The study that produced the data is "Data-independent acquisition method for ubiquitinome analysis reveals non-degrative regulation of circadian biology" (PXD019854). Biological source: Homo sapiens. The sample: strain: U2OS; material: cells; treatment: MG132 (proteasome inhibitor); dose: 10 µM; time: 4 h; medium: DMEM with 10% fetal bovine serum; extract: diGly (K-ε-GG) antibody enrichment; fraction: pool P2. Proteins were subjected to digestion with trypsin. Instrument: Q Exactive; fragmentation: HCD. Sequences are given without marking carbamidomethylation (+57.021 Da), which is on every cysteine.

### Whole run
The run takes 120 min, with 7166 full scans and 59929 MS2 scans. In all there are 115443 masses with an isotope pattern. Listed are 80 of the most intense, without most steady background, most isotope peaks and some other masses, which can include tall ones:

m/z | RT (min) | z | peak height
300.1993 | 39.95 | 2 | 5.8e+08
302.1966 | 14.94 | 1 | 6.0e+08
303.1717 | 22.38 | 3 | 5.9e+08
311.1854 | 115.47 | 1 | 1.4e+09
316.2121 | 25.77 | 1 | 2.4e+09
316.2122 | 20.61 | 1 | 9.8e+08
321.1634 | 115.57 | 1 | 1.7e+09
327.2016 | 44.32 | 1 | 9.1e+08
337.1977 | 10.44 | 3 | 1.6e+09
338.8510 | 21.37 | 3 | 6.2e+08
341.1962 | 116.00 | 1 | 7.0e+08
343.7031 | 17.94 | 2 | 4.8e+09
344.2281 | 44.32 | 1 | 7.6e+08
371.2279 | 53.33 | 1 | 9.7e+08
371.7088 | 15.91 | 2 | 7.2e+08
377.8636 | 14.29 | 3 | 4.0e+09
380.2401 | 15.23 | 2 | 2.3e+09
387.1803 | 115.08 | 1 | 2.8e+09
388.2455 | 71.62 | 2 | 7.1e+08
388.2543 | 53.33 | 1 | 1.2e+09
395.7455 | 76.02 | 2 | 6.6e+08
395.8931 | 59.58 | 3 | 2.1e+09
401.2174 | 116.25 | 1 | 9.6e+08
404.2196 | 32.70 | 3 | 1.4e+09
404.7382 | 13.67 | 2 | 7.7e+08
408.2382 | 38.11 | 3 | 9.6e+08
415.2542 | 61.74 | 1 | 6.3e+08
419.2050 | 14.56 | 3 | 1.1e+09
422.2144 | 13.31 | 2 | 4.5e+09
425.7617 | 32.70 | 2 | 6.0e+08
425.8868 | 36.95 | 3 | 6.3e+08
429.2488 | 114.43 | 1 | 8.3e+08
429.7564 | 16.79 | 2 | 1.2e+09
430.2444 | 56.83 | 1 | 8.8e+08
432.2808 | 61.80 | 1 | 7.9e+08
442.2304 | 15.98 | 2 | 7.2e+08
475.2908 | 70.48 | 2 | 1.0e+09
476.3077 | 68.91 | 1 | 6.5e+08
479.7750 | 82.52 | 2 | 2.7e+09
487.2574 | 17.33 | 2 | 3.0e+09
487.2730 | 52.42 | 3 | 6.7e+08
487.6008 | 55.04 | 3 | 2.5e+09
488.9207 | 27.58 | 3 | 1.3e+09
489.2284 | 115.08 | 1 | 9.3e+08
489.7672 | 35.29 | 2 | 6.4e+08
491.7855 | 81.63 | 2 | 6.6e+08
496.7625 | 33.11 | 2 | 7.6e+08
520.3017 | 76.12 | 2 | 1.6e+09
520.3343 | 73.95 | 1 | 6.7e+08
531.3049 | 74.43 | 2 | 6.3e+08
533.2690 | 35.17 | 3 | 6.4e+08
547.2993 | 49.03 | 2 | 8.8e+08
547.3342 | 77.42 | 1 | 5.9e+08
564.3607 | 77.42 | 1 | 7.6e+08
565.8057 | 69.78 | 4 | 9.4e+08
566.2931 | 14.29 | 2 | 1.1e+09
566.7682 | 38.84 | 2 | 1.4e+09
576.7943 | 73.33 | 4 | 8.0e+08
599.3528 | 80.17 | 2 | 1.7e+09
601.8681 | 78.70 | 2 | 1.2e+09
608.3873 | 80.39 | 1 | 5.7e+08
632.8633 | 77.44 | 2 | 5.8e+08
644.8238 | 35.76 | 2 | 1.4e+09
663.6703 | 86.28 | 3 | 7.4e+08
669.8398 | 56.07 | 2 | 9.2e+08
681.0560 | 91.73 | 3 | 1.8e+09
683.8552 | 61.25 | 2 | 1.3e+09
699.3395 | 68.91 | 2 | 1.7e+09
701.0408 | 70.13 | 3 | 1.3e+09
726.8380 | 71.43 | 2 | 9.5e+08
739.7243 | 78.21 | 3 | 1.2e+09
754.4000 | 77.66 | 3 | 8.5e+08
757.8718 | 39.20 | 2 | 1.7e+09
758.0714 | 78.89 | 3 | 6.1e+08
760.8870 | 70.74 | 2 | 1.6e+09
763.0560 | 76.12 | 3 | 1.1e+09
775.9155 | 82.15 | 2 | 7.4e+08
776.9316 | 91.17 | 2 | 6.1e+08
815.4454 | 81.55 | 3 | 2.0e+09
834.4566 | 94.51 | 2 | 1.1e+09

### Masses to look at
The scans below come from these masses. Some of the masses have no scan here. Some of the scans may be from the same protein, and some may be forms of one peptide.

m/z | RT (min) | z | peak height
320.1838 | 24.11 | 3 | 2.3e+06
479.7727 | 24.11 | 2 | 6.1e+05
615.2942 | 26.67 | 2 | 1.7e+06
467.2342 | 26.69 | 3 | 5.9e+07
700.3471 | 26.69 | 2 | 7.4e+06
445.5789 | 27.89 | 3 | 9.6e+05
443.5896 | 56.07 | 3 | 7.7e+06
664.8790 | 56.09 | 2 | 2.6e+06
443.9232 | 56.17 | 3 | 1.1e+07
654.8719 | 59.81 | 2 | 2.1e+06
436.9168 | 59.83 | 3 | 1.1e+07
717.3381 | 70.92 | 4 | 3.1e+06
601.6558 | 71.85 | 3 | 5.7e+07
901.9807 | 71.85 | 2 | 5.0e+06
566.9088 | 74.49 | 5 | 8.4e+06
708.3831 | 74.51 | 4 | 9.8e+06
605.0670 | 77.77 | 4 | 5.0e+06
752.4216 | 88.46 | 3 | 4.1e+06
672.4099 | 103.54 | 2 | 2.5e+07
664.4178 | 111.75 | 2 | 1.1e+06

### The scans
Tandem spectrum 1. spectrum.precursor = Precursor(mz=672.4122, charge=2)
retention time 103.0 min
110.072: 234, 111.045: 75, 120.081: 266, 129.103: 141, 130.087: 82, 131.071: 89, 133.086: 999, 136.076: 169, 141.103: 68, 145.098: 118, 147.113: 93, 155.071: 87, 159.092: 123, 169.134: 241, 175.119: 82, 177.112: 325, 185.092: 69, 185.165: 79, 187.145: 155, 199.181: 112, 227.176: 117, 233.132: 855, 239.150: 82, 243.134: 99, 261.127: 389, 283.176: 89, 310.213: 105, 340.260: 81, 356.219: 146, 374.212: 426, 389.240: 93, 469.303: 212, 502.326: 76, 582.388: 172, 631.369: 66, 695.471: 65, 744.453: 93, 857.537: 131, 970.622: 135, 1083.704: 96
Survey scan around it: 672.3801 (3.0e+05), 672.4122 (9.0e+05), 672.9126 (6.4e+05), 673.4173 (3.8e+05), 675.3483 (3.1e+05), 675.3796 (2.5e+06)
Interpretation: M(+15.99)IIIIIEIIEK (good)
Source protein: Plectin (PLEC, Q15149)
Assigned peaks: 147.11 [y1]; 389.24 [y3]; 502.33 [y4]; 631.37 [y5]; 744.45 [y6]; 857.54 [y7]; 970.62 [y8]; 1083.70 [y9]; 261.13 [b2]; 374.21 [b3]; 129.10 [y1-18]; 130.09 [y1-17]; 310.21 [b3-64]; 233.13 [a2]; 340.26 [III internal]; 356.22 [IIE internal]; 469.30 [IIIE internal]

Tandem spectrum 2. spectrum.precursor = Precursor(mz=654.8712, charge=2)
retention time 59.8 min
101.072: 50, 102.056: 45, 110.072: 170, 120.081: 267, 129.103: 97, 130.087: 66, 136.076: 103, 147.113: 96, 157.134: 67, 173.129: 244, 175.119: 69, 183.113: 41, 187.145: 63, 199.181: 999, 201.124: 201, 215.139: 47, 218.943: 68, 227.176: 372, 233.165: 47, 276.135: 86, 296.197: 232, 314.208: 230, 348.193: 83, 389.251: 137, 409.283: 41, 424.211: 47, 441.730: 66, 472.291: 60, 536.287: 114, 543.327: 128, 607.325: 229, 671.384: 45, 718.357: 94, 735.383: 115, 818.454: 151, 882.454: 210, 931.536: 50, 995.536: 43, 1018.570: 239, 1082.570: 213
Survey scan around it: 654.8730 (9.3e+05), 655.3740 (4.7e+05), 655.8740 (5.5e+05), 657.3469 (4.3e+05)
Interpretation: LISLFQAM(+15.99)K(+114.04)K (firm)
Source protein: Plectin (PLEC, Q15149)
Assigned peaks: 147.11 [y1]; 389.25 [y2]; 536.29 [y3]; 607.33 [y4]; 735.38 [y5]; 882.45 [y6]; 441.73 [y6^2]; 995.54 [y7]; 1082.57 [y8]; 227.18 [b2]; 314.21 [b3]; 129.10 [y1-18]; 130.09 [y1-17]; 472.29 [y3-64]; 543.33 [y4-64]; 671.38 [y5-64]; 718.36 [y5-17]; 818.45 [y6-64]; 931.54 [y7-64]; 1018.57 [y8-64]; 296.20 [b3-18]; 409.28 [b4-18]; 199.18 [a2]; 173.13 [IS-28 internal]; 183.11 [IS-18 internal]; 201.12 [IS internal]; 276.14 [FQ internal]; 348.19 [SLF internal]; 101.07 [imm. Q]; 120.08 [imm. F]

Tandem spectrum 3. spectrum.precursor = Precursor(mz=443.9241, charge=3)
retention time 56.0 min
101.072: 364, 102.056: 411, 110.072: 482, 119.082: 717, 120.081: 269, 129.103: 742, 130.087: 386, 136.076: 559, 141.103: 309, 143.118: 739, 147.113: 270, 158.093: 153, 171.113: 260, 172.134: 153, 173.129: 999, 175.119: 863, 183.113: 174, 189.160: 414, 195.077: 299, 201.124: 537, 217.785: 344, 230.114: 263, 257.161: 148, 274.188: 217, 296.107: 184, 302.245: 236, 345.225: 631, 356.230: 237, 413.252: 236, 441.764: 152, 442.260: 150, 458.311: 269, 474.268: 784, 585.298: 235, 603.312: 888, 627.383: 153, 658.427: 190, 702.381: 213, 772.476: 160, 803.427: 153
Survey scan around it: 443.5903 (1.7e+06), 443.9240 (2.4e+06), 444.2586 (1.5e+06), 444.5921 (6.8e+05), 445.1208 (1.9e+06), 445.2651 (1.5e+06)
Interpretation: GLK(+114.04)LTVEEAVR selected as M+1 (firm)
Source protein: Plectin (PLEC, Q15149)
Assigned peaks: 175.12 [y1]; 274.19 [y2]; 345.23 [y3]; 474.27 [y4]; 603.31 [y5]; 702.38 [y6]; 803.43 [y7]; 171.11 [b2]; 413.25 [b3]; 627.38 [b5]; 158.09 [y1-17]; 257.16 [y2-17]; 585.30 [y5-18]; 143.12 [a2]; 102.06 [imm. E]

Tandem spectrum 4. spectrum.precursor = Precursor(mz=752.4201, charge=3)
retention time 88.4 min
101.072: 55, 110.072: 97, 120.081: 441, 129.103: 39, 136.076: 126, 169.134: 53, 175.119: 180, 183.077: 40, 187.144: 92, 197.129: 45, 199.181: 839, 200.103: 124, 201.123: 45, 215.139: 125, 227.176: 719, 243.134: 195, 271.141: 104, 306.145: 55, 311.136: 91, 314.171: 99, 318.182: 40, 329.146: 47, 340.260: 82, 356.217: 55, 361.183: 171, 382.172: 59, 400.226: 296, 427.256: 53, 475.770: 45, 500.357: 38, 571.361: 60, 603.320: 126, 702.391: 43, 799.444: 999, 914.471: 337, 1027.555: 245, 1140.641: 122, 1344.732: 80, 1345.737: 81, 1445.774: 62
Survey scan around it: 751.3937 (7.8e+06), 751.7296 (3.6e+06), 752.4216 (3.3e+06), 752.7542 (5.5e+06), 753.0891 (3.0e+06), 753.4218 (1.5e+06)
Interpretation: LLLEAQAATGFLLDPVK(+114.04)GER (firm)
Source protein: Plectin (PLEC, Q15149)
Assigned peaks: 175.12 [y1]; 361.18 [y3]; 603.32 [y4]; 702.39 [y5]; 799.44 [y6]; 400.23 [y6^2]; 914.47 [y7]; 1027.56 [y8]; 1140.64 [y9]; 1344.73 [y11]; 1445.77 [y12]; 227.18 [b2]; 340.26 [b3]; 199.18 [a2]; 169.13 [PV-28 internal]; 197.13 [PV internal]; 200.10 [AQ internal]; 215.14 [LE-28 internal]; 243.13 [LE internal]; 271.14 [AQA internal]; 306.15 [TGF internal]; 311.14 [EAQ-18 internal]; 314.17 [LEA internal]; 318.18 [GFL internal]; 329.15 [EAQ internal]; 356.22 [LLE internal]; 427.26 [LLEA internal]; 101.07 [imm. Q]; 120.08 [imm. F]; 1345.74 [y11 M+1]

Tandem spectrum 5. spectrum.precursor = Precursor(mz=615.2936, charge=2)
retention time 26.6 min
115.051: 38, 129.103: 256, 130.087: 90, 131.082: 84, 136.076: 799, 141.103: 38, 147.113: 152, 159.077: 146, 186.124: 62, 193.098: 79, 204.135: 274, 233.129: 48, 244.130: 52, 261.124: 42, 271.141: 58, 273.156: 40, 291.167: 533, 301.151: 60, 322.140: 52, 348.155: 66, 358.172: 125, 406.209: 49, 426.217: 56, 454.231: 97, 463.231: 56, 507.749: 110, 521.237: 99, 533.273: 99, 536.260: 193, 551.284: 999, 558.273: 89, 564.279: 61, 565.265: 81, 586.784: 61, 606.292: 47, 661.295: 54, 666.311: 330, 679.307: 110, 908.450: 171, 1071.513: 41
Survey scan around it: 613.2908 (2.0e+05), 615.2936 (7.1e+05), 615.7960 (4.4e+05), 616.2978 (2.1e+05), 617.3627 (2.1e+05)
Interpretation: TGYK(+114.04)DPYSGK (firm)
Source protein: Plectin (PLEC, Q15149)
Assigned peaks: 147.11 [y1]; 204.14 [y2]; 291.17 [y3]; 454.23 [y4]; 551.28 [y5]; 666.31 [y6]; 908.45 [y7]; 1071.51 [y8]; 536.26 [y8^2]; 159.08 [b2]; 322.14 [b3]; 564.28 [b4]; 679.31 [b5]; 129.10 [y1-18]; 130.09 [y1-17]; 186.12 [y2-18]; 273.16 [y3-18]; 533.27 [y5-18]; 661.30 [b5-18]; 131.08 [a2]; 606.29 [precursor-18^2]; 233.13 [PY-28 internal]; 261.12 [PY internal]; 348.16 [PYS internal]; 358.17 [K(+114.04)D internal]; 406.21 [YK(+114.04) internal]; 463.23 [GYK(+114.04) internal]; 521.24 [YK(+114.04)D internal]; 136.08 [imm. Y]

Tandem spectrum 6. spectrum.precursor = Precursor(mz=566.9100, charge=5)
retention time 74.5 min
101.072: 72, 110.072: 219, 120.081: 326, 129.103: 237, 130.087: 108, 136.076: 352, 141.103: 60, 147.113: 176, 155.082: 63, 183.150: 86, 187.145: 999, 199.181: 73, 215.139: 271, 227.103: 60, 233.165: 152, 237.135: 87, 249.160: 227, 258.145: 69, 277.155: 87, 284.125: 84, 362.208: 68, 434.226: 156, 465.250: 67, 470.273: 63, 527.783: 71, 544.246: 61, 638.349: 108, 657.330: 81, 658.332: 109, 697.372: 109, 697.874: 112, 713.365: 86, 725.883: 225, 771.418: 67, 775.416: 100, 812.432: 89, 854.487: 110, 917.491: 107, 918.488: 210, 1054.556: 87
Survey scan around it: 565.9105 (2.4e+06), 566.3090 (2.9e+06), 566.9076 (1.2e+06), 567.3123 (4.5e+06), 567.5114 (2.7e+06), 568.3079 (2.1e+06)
Interpretation: LYVHEAVK(+114.04)AGVVGPELHEQLLSAEK (good)
Source protein: Plectin (PLEC, Q15149)
Assigned peaks: 147.11 [y1]; 434.23 [y4]; 917.49 [y8]; 697.37 [y12^2]; 465.25 [y12^3]; 725.88 [y13^2]; 775.42 [y14^2]; 277.16 [b2]; 713.37 [b6]; 812.43 [b7]; 129.10 [y1-18]; 130.09 [y1-17]; 258.15 [y2-18]; 249.16 [a2]; 155.08 [GP internal]; 227.10 [PE internal]; 237.14 [VH internal]; 284.13 [GPE internal]; 470.27 [VK(+114.04)AG internal]; 101.07 [imm. Q]; 110.07 [imm. H]; 136.08 [imm. Y]; 697.87 [y12^2 M+1]

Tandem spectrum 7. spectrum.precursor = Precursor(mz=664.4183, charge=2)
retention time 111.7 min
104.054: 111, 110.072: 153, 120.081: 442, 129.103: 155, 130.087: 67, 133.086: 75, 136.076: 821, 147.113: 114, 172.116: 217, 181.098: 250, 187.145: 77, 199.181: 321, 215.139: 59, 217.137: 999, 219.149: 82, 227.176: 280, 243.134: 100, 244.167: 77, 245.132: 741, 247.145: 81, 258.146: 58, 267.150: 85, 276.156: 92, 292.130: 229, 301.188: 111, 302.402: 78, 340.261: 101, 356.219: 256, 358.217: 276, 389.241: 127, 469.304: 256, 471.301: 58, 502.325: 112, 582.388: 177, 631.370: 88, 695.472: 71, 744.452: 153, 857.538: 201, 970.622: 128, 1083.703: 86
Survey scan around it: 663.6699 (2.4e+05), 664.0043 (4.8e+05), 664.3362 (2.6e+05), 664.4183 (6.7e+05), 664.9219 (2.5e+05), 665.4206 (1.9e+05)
Against scan 1, the neutral mass is about 15.99 Da lighter. Shared peaks include that scan's y1, y3, y4, y5, y6, y7, y8 and y9. Moved by the same mass: scan 1's b2 to 245.13, b3 to 358.22.
Interpretation: MIIIIIEIIEK (firm)
Source protein: Plectin (PLEC, Q15149)
Assigned peaks: 147.11 [y1]; 276.16 [y2]; 389.24 [y3]; 502.33 [y4]; 631.37 [y5]; 744.45 [y6]; 857.54 [y7]; 970.62 [y8]; 1083.70 [y9]; 245.13 [b2]; 358.22 [b3]; 471.30 [b4]; 129.10 [y1-18]; 130.09 [y1-17]; 258.15 [y2-18]; 217.14 [a2]; 199.18 [II-28 internal]; 215.14 [IE-28 internal]; 227.18 [II internal]; 243.13 [IE internal]; 340.26 [III internal]; 356.22 [IIE internal]; 469.30 [IIIE internal]; 104.05 [imm. M]

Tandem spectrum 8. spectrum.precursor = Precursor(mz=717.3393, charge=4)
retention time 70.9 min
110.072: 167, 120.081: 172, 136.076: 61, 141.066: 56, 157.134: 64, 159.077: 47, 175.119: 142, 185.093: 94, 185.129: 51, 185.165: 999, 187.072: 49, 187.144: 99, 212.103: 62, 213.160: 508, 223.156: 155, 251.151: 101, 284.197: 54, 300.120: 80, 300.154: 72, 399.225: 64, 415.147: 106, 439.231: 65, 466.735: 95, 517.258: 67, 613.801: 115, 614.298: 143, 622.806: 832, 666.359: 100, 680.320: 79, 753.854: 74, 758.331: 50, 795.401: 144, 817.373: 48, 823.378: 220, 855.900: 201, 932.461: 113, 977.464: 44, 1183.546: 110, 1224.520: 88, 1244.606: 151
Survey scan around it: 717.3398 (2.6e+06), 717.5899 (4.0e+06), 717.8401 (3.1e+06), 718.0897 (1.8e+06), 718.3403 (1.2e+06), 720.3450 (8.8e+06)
Interpretation: VLADPSDDTK(+114.04)GFFDPNTHENLTYR (firm)
Source protein: Plectin (PLEC, Q15149)
Assigned peaks: 175.12 [y1]; 439.23 [y3]; 666.36 [y5]; 795.40 [y6]; 932.46 [y7]; 466.74 [y7^2]; 517.26 [y8^2]; 1244.61 [y10]; 622.81 [y10^2]; 680.32 [y11^2]; 753.85 [y12^2]; 855.90 [y14^2]; 823.38 [y20^3]; 213.16 [b2]; 284.20 [b3]; 399.23 [b4]; 613.80 [y10-18^2]; 614.30 [y10-17^2]; 185.17 [a2]; 157.13 [LA-28 internal]; 159.08 [AD-28 internal]; 185.09 [PS internal]; 185.13 [LA internal]; 187.07 [AD internal]; 212.10 [PN internal]; 300.12 [DPS internal]; 300.15 [LAD internal]; 415.15 [DPSD internal]; 758.33 [PSDDTK(+114.04) internal]; 110.07 [imm. H]; 120.08 [imm. F]; 136.08 [imm. Y]

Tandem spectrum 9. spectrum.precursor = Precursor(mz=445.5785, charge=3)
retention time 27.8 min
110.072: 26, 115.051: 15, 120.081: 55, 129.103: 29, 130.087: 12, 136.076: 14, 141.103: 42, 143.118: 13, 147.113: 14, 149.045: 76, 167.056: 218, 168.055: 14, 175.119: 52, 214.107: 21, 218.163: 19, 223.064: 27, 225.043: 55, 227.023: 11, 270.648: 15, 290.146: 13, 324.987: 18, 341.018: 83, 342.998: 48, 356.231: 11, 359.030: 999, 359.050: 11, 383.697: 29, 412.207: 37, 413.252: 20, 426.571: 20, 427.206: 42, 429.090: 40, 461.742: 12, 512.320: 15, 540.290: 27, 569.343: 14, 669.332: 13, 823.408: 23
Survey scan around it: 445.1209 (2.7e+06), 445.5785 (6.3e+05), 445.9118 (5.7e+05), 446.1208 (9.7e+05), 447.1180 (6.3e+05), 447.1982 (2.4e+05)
Interpretation: K(+114.04)GLVGPELHDR (firm)
Source protein: Plectin (PLEC, Q15149)
Assigned peaks: 175.12 [y1]; 290.15 [y2]; 427.21 [y3]; 214.11 [y3^2]; 540.29 [y4]; 270.65 [y4^2]; 669.33 [y5]; 383.70 [y6^2]; 823.41 [y7]; 412.21 [y7^2]; 461.74 [y8^2]; 413.25 [b3]; 512.32 [b4]; 569.34 [b5]; 110.07 [imm. H]

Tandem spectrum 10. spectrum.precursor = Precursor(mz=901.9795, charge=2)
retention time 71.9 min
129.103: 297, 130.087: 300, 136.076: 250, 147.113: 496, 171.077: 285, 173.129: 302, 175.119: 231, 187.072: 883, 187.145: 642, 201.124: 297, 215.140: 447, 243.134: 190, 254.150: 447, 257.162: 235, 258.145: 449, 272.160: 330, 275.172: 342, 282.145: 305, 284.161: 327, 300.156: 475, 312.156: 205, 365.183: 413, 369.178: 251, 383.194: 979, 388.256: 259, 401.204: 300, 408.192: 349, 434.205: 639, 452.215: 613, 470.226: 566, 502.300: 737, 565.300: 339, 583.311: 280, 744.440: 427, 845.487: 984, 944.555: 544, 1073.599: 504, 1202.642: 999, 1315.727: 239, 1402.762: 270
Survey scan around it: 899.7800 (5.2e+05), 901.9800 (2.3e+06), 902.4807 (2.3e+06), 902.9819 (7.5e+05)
Interpretation: EGLTSIEEVTK(+114.04)NLQK (firm)
Source protein: Plectin (PLEC, Q15149)
Assigned peaks: 147.11 [y1]; 275.17 [y2]; 388.26 [y3]; 502.30 [y4]; 744.44 [y5]; 845.49 [y6]; 944.56 [y7]; 1073.60 [y8]; 1202.64 [y9]; 1315.73 [y10]; 1402.76 [y11]; 187.07 [b2]; 300.16 [b3]; 401.20 [b4]; 129.10 [y1-18]; 130.09 [y1-17]; 257.16 [y2-18]; 258.15 [y2-17]; 282.15 [b3-18]; 383.19 [b4-18]; 470.23 [b5-18]; 583.31 [b6-18]; 272.16 [a3]; 173.13 [SI-28 internal]; 187.15 [LT-28 internal]; 201.12 [SI internal]; 215.14 [LT internal]; 243.13 [IE internal]

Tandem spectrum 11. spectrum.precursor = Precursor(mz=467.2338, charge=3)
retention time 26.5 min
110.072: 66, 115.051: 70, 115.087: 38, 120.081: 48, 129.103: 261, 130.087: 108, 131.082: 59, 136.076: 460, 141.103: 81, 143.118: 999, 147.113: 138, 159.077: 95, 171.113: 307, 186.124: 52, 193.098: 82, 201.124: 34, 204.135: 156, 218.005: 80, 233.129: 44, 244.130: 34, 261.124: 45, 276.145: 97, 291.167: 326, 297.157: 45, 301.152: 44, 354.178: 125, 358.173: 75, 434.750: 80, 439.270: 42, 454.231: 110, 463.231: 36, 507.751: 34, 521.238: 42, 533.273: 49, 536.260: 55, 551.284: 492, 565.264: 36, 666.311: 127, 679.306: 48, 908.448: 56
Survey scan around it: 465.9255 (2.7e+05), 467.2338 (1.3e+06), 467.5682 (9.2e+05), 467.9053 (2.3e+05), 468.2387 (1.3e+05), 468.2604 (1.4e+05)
Compared with scan 5, the neutral mass is about 170.11 Da heavier. The two peak together, so the shorter may have broken off the longer in the ion source. The peaks in common include scan 5's y1, y2, y3, y4, y5, y6, y7 and y8^2.
Interpretation: AVTGYK(+114.04)DPYSGK (firm)
Source protein: Plectin (PLEC, Q15149)
Assigned peaks: 147.11 [y1]; 204.14 [y2]; 291.17 [y3]; 454.23 [y4]; 551.28 [y5]; 276.15 [y5^2]; 666.31 [y6]; 908.45 [y7]; 536.26 [y8^2]; 171.11 [b2]; 129.10 [y1-18]; 130.09 [y1-17]; 186.12 [y2-18]; 533.27 [y5-18]; 143.12 [a2]; 131.08 [TG-28 internal]; 159.08 [TG internal]; 201.12 [VT internal]; 233.13 [PY-28 internal]; 261.12 [PY internal]; 358.17 [K(+114.04)D internal]; 463.23 [GYK(+114.04) internal]; 521.24 [YK(+114.04)D internal]; 136.08 [imm. Y]

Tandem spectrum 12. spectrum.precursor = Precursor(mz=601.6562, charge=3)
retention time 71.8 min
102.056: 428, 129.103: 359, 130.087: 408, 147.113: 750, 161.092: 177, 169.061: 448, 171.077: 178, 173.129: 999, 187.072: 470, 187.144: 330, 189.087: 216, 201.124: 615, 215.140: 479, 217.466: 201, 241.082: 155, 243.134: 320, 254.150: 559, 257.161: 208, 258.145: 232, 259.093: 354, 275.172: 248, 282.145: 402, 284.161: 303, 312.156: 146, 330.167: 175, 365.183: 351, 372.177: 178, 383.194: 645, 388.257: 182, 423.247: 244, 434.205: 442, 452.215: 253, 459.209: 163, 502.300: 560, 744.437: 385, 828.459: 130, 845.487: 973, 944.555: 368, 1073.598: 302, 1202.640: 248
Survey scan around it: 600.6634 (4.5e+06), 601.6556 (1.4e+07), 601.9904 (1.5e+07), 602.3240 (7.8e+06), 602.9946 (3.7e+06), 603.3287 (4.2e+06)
Same neutral mass as scan 10, in a different charge state and at about the same time. Recurring here: that scan's y2, y3, y4, y5, y6, y7, y8 and y9.
Interpretation: EGLTSIEEVTK(+114.04)NLQK (firm)
Source protein: Plectin (PLEC, Q15149)
Assigned peaks: 147.11 [y1]; 275.17 [y2]; 388.26 [y3]; 502.30 [y4]; 744.44 [y5]; 845.49 [y6]; 423.25 [y6^2]; 944.56 [y7]; 1073.60 [y8]; 1202.64 [y9]; 187.07 [b2]; 129.10 [y1-18]; 130.09 [y1-17]; 257.16 [y2-18]; 258.15 [y2-17]; 828.46 [y6-17]; 169.06 [b2-18]; 282.15 [b3-18]; 383.19 [b4-18]; 102.06 [a1]; 161.09 [TS-28 internal]; 171.08 [TS-18 internal]; 173.13 [SI-28 internal]; 187.14 [LT-28 internal]; 189.09 [TS internal]; 201.12 [SI internal]; 215.14 [LT internal]; 241.08 [EE-18 internal]; 243.13 [IE internal]; 259.09 [EE internal]; 312.16 [SIE-18 internal]; 330.17 [SIE internal]; 372.18 [IEE internal]; 459.21 [SIEE internal]

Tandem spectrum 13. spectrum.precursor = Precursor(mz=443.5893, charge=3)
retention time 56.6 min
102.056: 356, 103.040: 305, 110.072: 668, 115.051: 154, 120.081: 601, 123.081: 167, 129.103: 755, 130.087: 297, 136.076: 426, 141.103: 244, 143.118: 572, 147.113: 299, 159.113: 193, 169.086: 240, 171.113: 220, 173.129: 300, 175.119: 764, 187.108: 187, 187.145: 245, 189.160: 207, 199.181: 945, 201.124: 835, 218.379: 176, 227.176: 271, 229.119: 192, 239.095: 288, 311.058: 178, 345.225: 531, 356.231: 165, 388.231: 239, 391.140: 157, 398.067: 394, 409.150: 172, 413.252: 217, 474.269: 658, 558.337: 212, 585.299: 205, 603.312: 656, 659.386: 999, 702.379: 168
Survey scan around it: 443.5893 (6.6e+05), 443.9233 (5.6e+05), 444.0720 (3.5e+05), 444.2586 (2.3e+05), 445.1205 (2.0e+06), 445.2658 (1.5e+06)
Interpretation: GLK(+114.04)LTVEEAVR (firm)
Source protein: Plectin (PLEC, Q15149)
Assigned peaks: 175.12 [y1]; 345.23 [y3]; 474.27 [y4]; 603.31 [y5]; 702.38 [y6]; 171.11 [b2]; 413.25 [b3]; 585.30 [y5-18]; 143.12 [a2]; 102.06 [imm. E]

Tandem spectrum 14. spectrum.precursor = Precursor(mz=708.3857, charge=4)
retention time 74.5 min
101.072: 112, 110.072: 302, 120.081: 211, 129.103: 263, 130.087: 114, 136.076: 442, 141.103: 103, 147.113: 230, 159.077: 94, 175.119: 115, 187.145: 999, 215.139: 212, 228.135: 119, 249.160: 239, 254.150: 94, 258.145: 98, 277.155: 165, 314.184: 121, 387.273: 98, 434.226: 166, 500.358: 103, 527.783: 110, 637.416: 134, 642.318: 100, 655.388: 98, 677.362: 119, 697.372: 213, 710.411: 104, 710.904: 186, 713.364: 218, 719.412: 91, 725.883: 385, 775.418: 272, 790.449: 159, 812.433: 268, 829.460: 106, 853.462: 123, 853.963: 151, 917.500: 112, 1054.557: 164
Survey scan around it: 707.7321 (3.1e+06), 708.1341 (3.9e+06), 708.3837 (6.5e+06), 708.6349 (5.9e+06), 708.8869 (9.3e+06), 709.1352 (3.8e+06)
The same neutral mass as scan 6, in a different charge state and at about the same time. The peaks in common include that scan's b6, b7, y1, y4, y8, y12^2, y13^2 and y14^2.
Interpretation: LYVHEAVK(+114.04)AGVVGPELHEQLLSAEK (firm)
Source protein: Plectin (PLEC, Q15149)
Assigned peaks: 147.11 [y1]; 434.23 [y4]; 917.50 [y8]; 697.37 [y12^2]; 725.88 [y13^2]; 775.42 [y14^2]; 853.46 [y16^2]; 277.16 [b2]; 713.36 [b6]; 812.43 [b7]; 129.10 [y1-18]; 130.09 [y1-17]; 258.15 [y2-18]; 249.16 [a2]; 159.08 [SA internal]; 228.14 [AGV internal]; 254.15 [VGP internal]; 314.18 [K(+114.04)A internal]; 101.07 [imm. Q]; 110.07 [imm. H]; 136.08 [imm. Y]; 853.96 [y16^2 M+1]

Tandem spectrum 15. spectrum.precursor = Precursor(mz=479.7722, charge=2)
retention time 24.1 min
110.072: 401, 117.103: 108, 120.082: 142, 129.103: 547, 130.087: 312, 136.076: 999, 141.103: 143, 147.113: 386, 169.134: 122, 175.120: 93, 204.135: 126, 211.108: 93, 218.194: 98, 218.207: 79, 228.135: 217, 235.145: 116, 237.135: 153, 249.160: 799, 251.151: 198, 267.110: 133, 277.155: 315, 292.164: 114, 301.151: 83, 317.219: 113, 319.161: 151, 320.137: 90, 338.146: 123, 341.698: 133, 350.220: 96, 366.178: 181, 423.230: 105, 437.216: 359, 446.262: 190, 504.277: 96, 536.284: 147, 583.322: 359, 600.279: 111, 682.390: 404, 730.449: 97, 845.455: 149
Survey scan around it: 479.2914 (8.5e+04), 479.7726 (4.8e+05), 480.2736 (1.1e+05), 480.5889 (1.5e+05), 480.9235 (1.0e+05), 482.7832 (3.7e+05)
Interpretation: LYVHEAVK (firm)
Source protein: Plectin (PLEC, Q15149)
Assigned peaks: 147.11 [y1]; 317.22 [y3]; 446.26 [y4]; 583.32 [y5]; 292.16 [y5^2]; 682.39 [y6]; 341.70 [y6^2]; 845.46 [y7]; 423.23 [y7^2]; 277.16 [b2]; 129.10 [y1-18]; 130.09 [y1-17]; 249.16 [a2]; 237.14 [VH internal]; 267.11 [HE internal]; 320.14 [HEA-18 internal]; 338.15 [HEA internal]; 366.18 [VHE internal]; 437.22 [VHEA internal]; 110.07 [imm. H]; 136.08 [imm. Y]

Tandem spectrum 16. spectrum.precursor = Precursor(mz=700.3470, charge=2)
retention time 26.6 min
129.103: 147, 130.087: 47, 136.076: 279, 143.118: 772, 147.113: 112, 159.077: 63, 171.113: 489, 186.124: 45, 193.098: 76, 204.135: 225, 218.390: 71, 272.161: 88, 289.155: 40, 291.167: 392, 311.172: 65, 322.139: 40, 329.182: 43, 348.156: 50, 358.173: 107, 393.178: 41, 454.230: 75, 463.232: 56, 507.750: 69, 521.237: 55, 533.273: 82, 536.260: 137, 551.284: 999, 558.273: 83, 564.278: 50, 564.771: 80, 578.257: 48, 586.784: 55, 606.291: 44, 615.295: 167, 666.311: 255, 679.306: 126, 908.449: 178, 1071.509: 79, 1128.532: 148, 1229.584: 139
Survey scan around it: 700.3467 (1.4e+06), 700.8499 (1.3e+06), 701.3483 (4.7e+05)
Same neutral mass as scan 11, in a different charge state and at about the same time. Shared peaks include scan 11's y1, y2, y3, y4, y5, y6, y7 and y8^2.
Interpretation: AVTGYK(+114.04)DPYSGK (firm)
Source protein: Plectin (PLEC, Q15149)
Assigned peaks: 147.11 [y1]; 204.14 [y2]; 291.17 [y3]; 454.23 [y4]; 551.28 [y5]; 666.31 [y6]; 908.45 [y7]; 1071.51 [y8]; 536.26 [y8^2]; 1128.53 [y9]; 564.77 [y9^2]; 1229.58 [y10]; 615.30 [y10^2]; 171.11 [b2]; 272.16 [b3]; 329.18 [b4]; 129.10 [y1-18]; 130.09 [y1-17]; 186.12 [y2-18]; 533.27 [y5-18]; 606.29 [y10-18^2]; 311.17 [b4-18]; 143.12 [a2]; 159.08 [TG internal]; 322.14 [TGY internal]; 348.16 [PYS internal]; 358.17 [K(+114.04)D internal]; 463.23 [GYK(+114.04) internal]; 521.24 [YK(+114.04)D internal]; 564.28 [TGYK(+114.04) internal]; 578.26 [GYK(+114.04)D internal]; 136.08 [imm. Y]

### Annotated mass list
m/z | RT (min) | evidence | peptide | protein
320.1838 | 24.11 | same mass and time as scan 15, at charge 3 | LYVHEAVK | PLEC
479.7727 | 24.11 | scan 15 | LYVHEAVK | PLEC
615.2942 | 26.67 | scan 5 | TGYK(+114.04)DPYSGK | PLEC
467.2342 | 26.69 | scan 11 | AVTGYK(+114.04)DPYSGK | PLEC
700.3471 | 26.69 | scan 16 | AVTGYK(+114.04)DPYSGK | PLEC
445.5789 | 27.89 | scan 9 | K(+114.04)GLVGPELHDR | PLEC
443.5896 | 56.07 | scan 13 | GLK(+114.04)LTVEEAVR | PLEC
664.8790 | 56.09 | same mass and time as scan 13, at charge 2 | GLK(+114.04)LTVEEAVR | PLEC
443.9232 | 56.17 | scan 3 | GLK(+114.04)LTVEEAVR selected as M+1 | PLEC
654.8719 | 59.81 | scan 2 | LISLFQAM(+15.99)K(+114.04)K | PLEC
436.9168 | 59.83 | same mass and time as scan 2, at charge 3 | LISLFQAM(+15.99)K(+114.04)K | PLEC
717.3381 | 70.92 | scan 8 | VLADPSDDTK(+114.04)GFFDPNTHENLTYR | PLEC
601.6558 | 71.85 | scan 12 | EGLTSIEEVTK(+114.04)NLQK | PLEC
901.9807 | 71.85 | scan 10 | EGLTSIEEVTK(+114.04)NLQK | PLEC
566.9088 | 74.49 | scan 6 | LYVHEAVK(+114.04)AGVVGPELHEQLLSAEK | PLEC
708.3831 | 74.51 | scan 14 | LYVHEAVK(+114.04)AGVVGPELHEQLLSAEK | PLEC
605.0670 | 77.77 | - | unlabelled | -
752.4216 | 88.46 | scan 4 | LLLEAQAATGFLLDPVK(+114.04)GER | PLEC
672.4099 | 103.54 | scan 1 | M(+15.99)IIIIIEIIEK | PLEC
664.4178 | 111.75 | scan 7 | MIIIIIEIIEK | PLEC

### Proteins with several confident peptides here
- Scans 1, 2, 3, 4, 5, 6, 7, 8, 9, 10, 11, 12, 13, 14, 15 and 16: 11 peptides of Plectin (PLEC, Q15149). These scans cover residues 3544-3568, 3638-3661, 3755-3765, 3859-3878, 3887-3897, 4050-4064, 4119-4129 and 4147-4168 of its 4684 residues.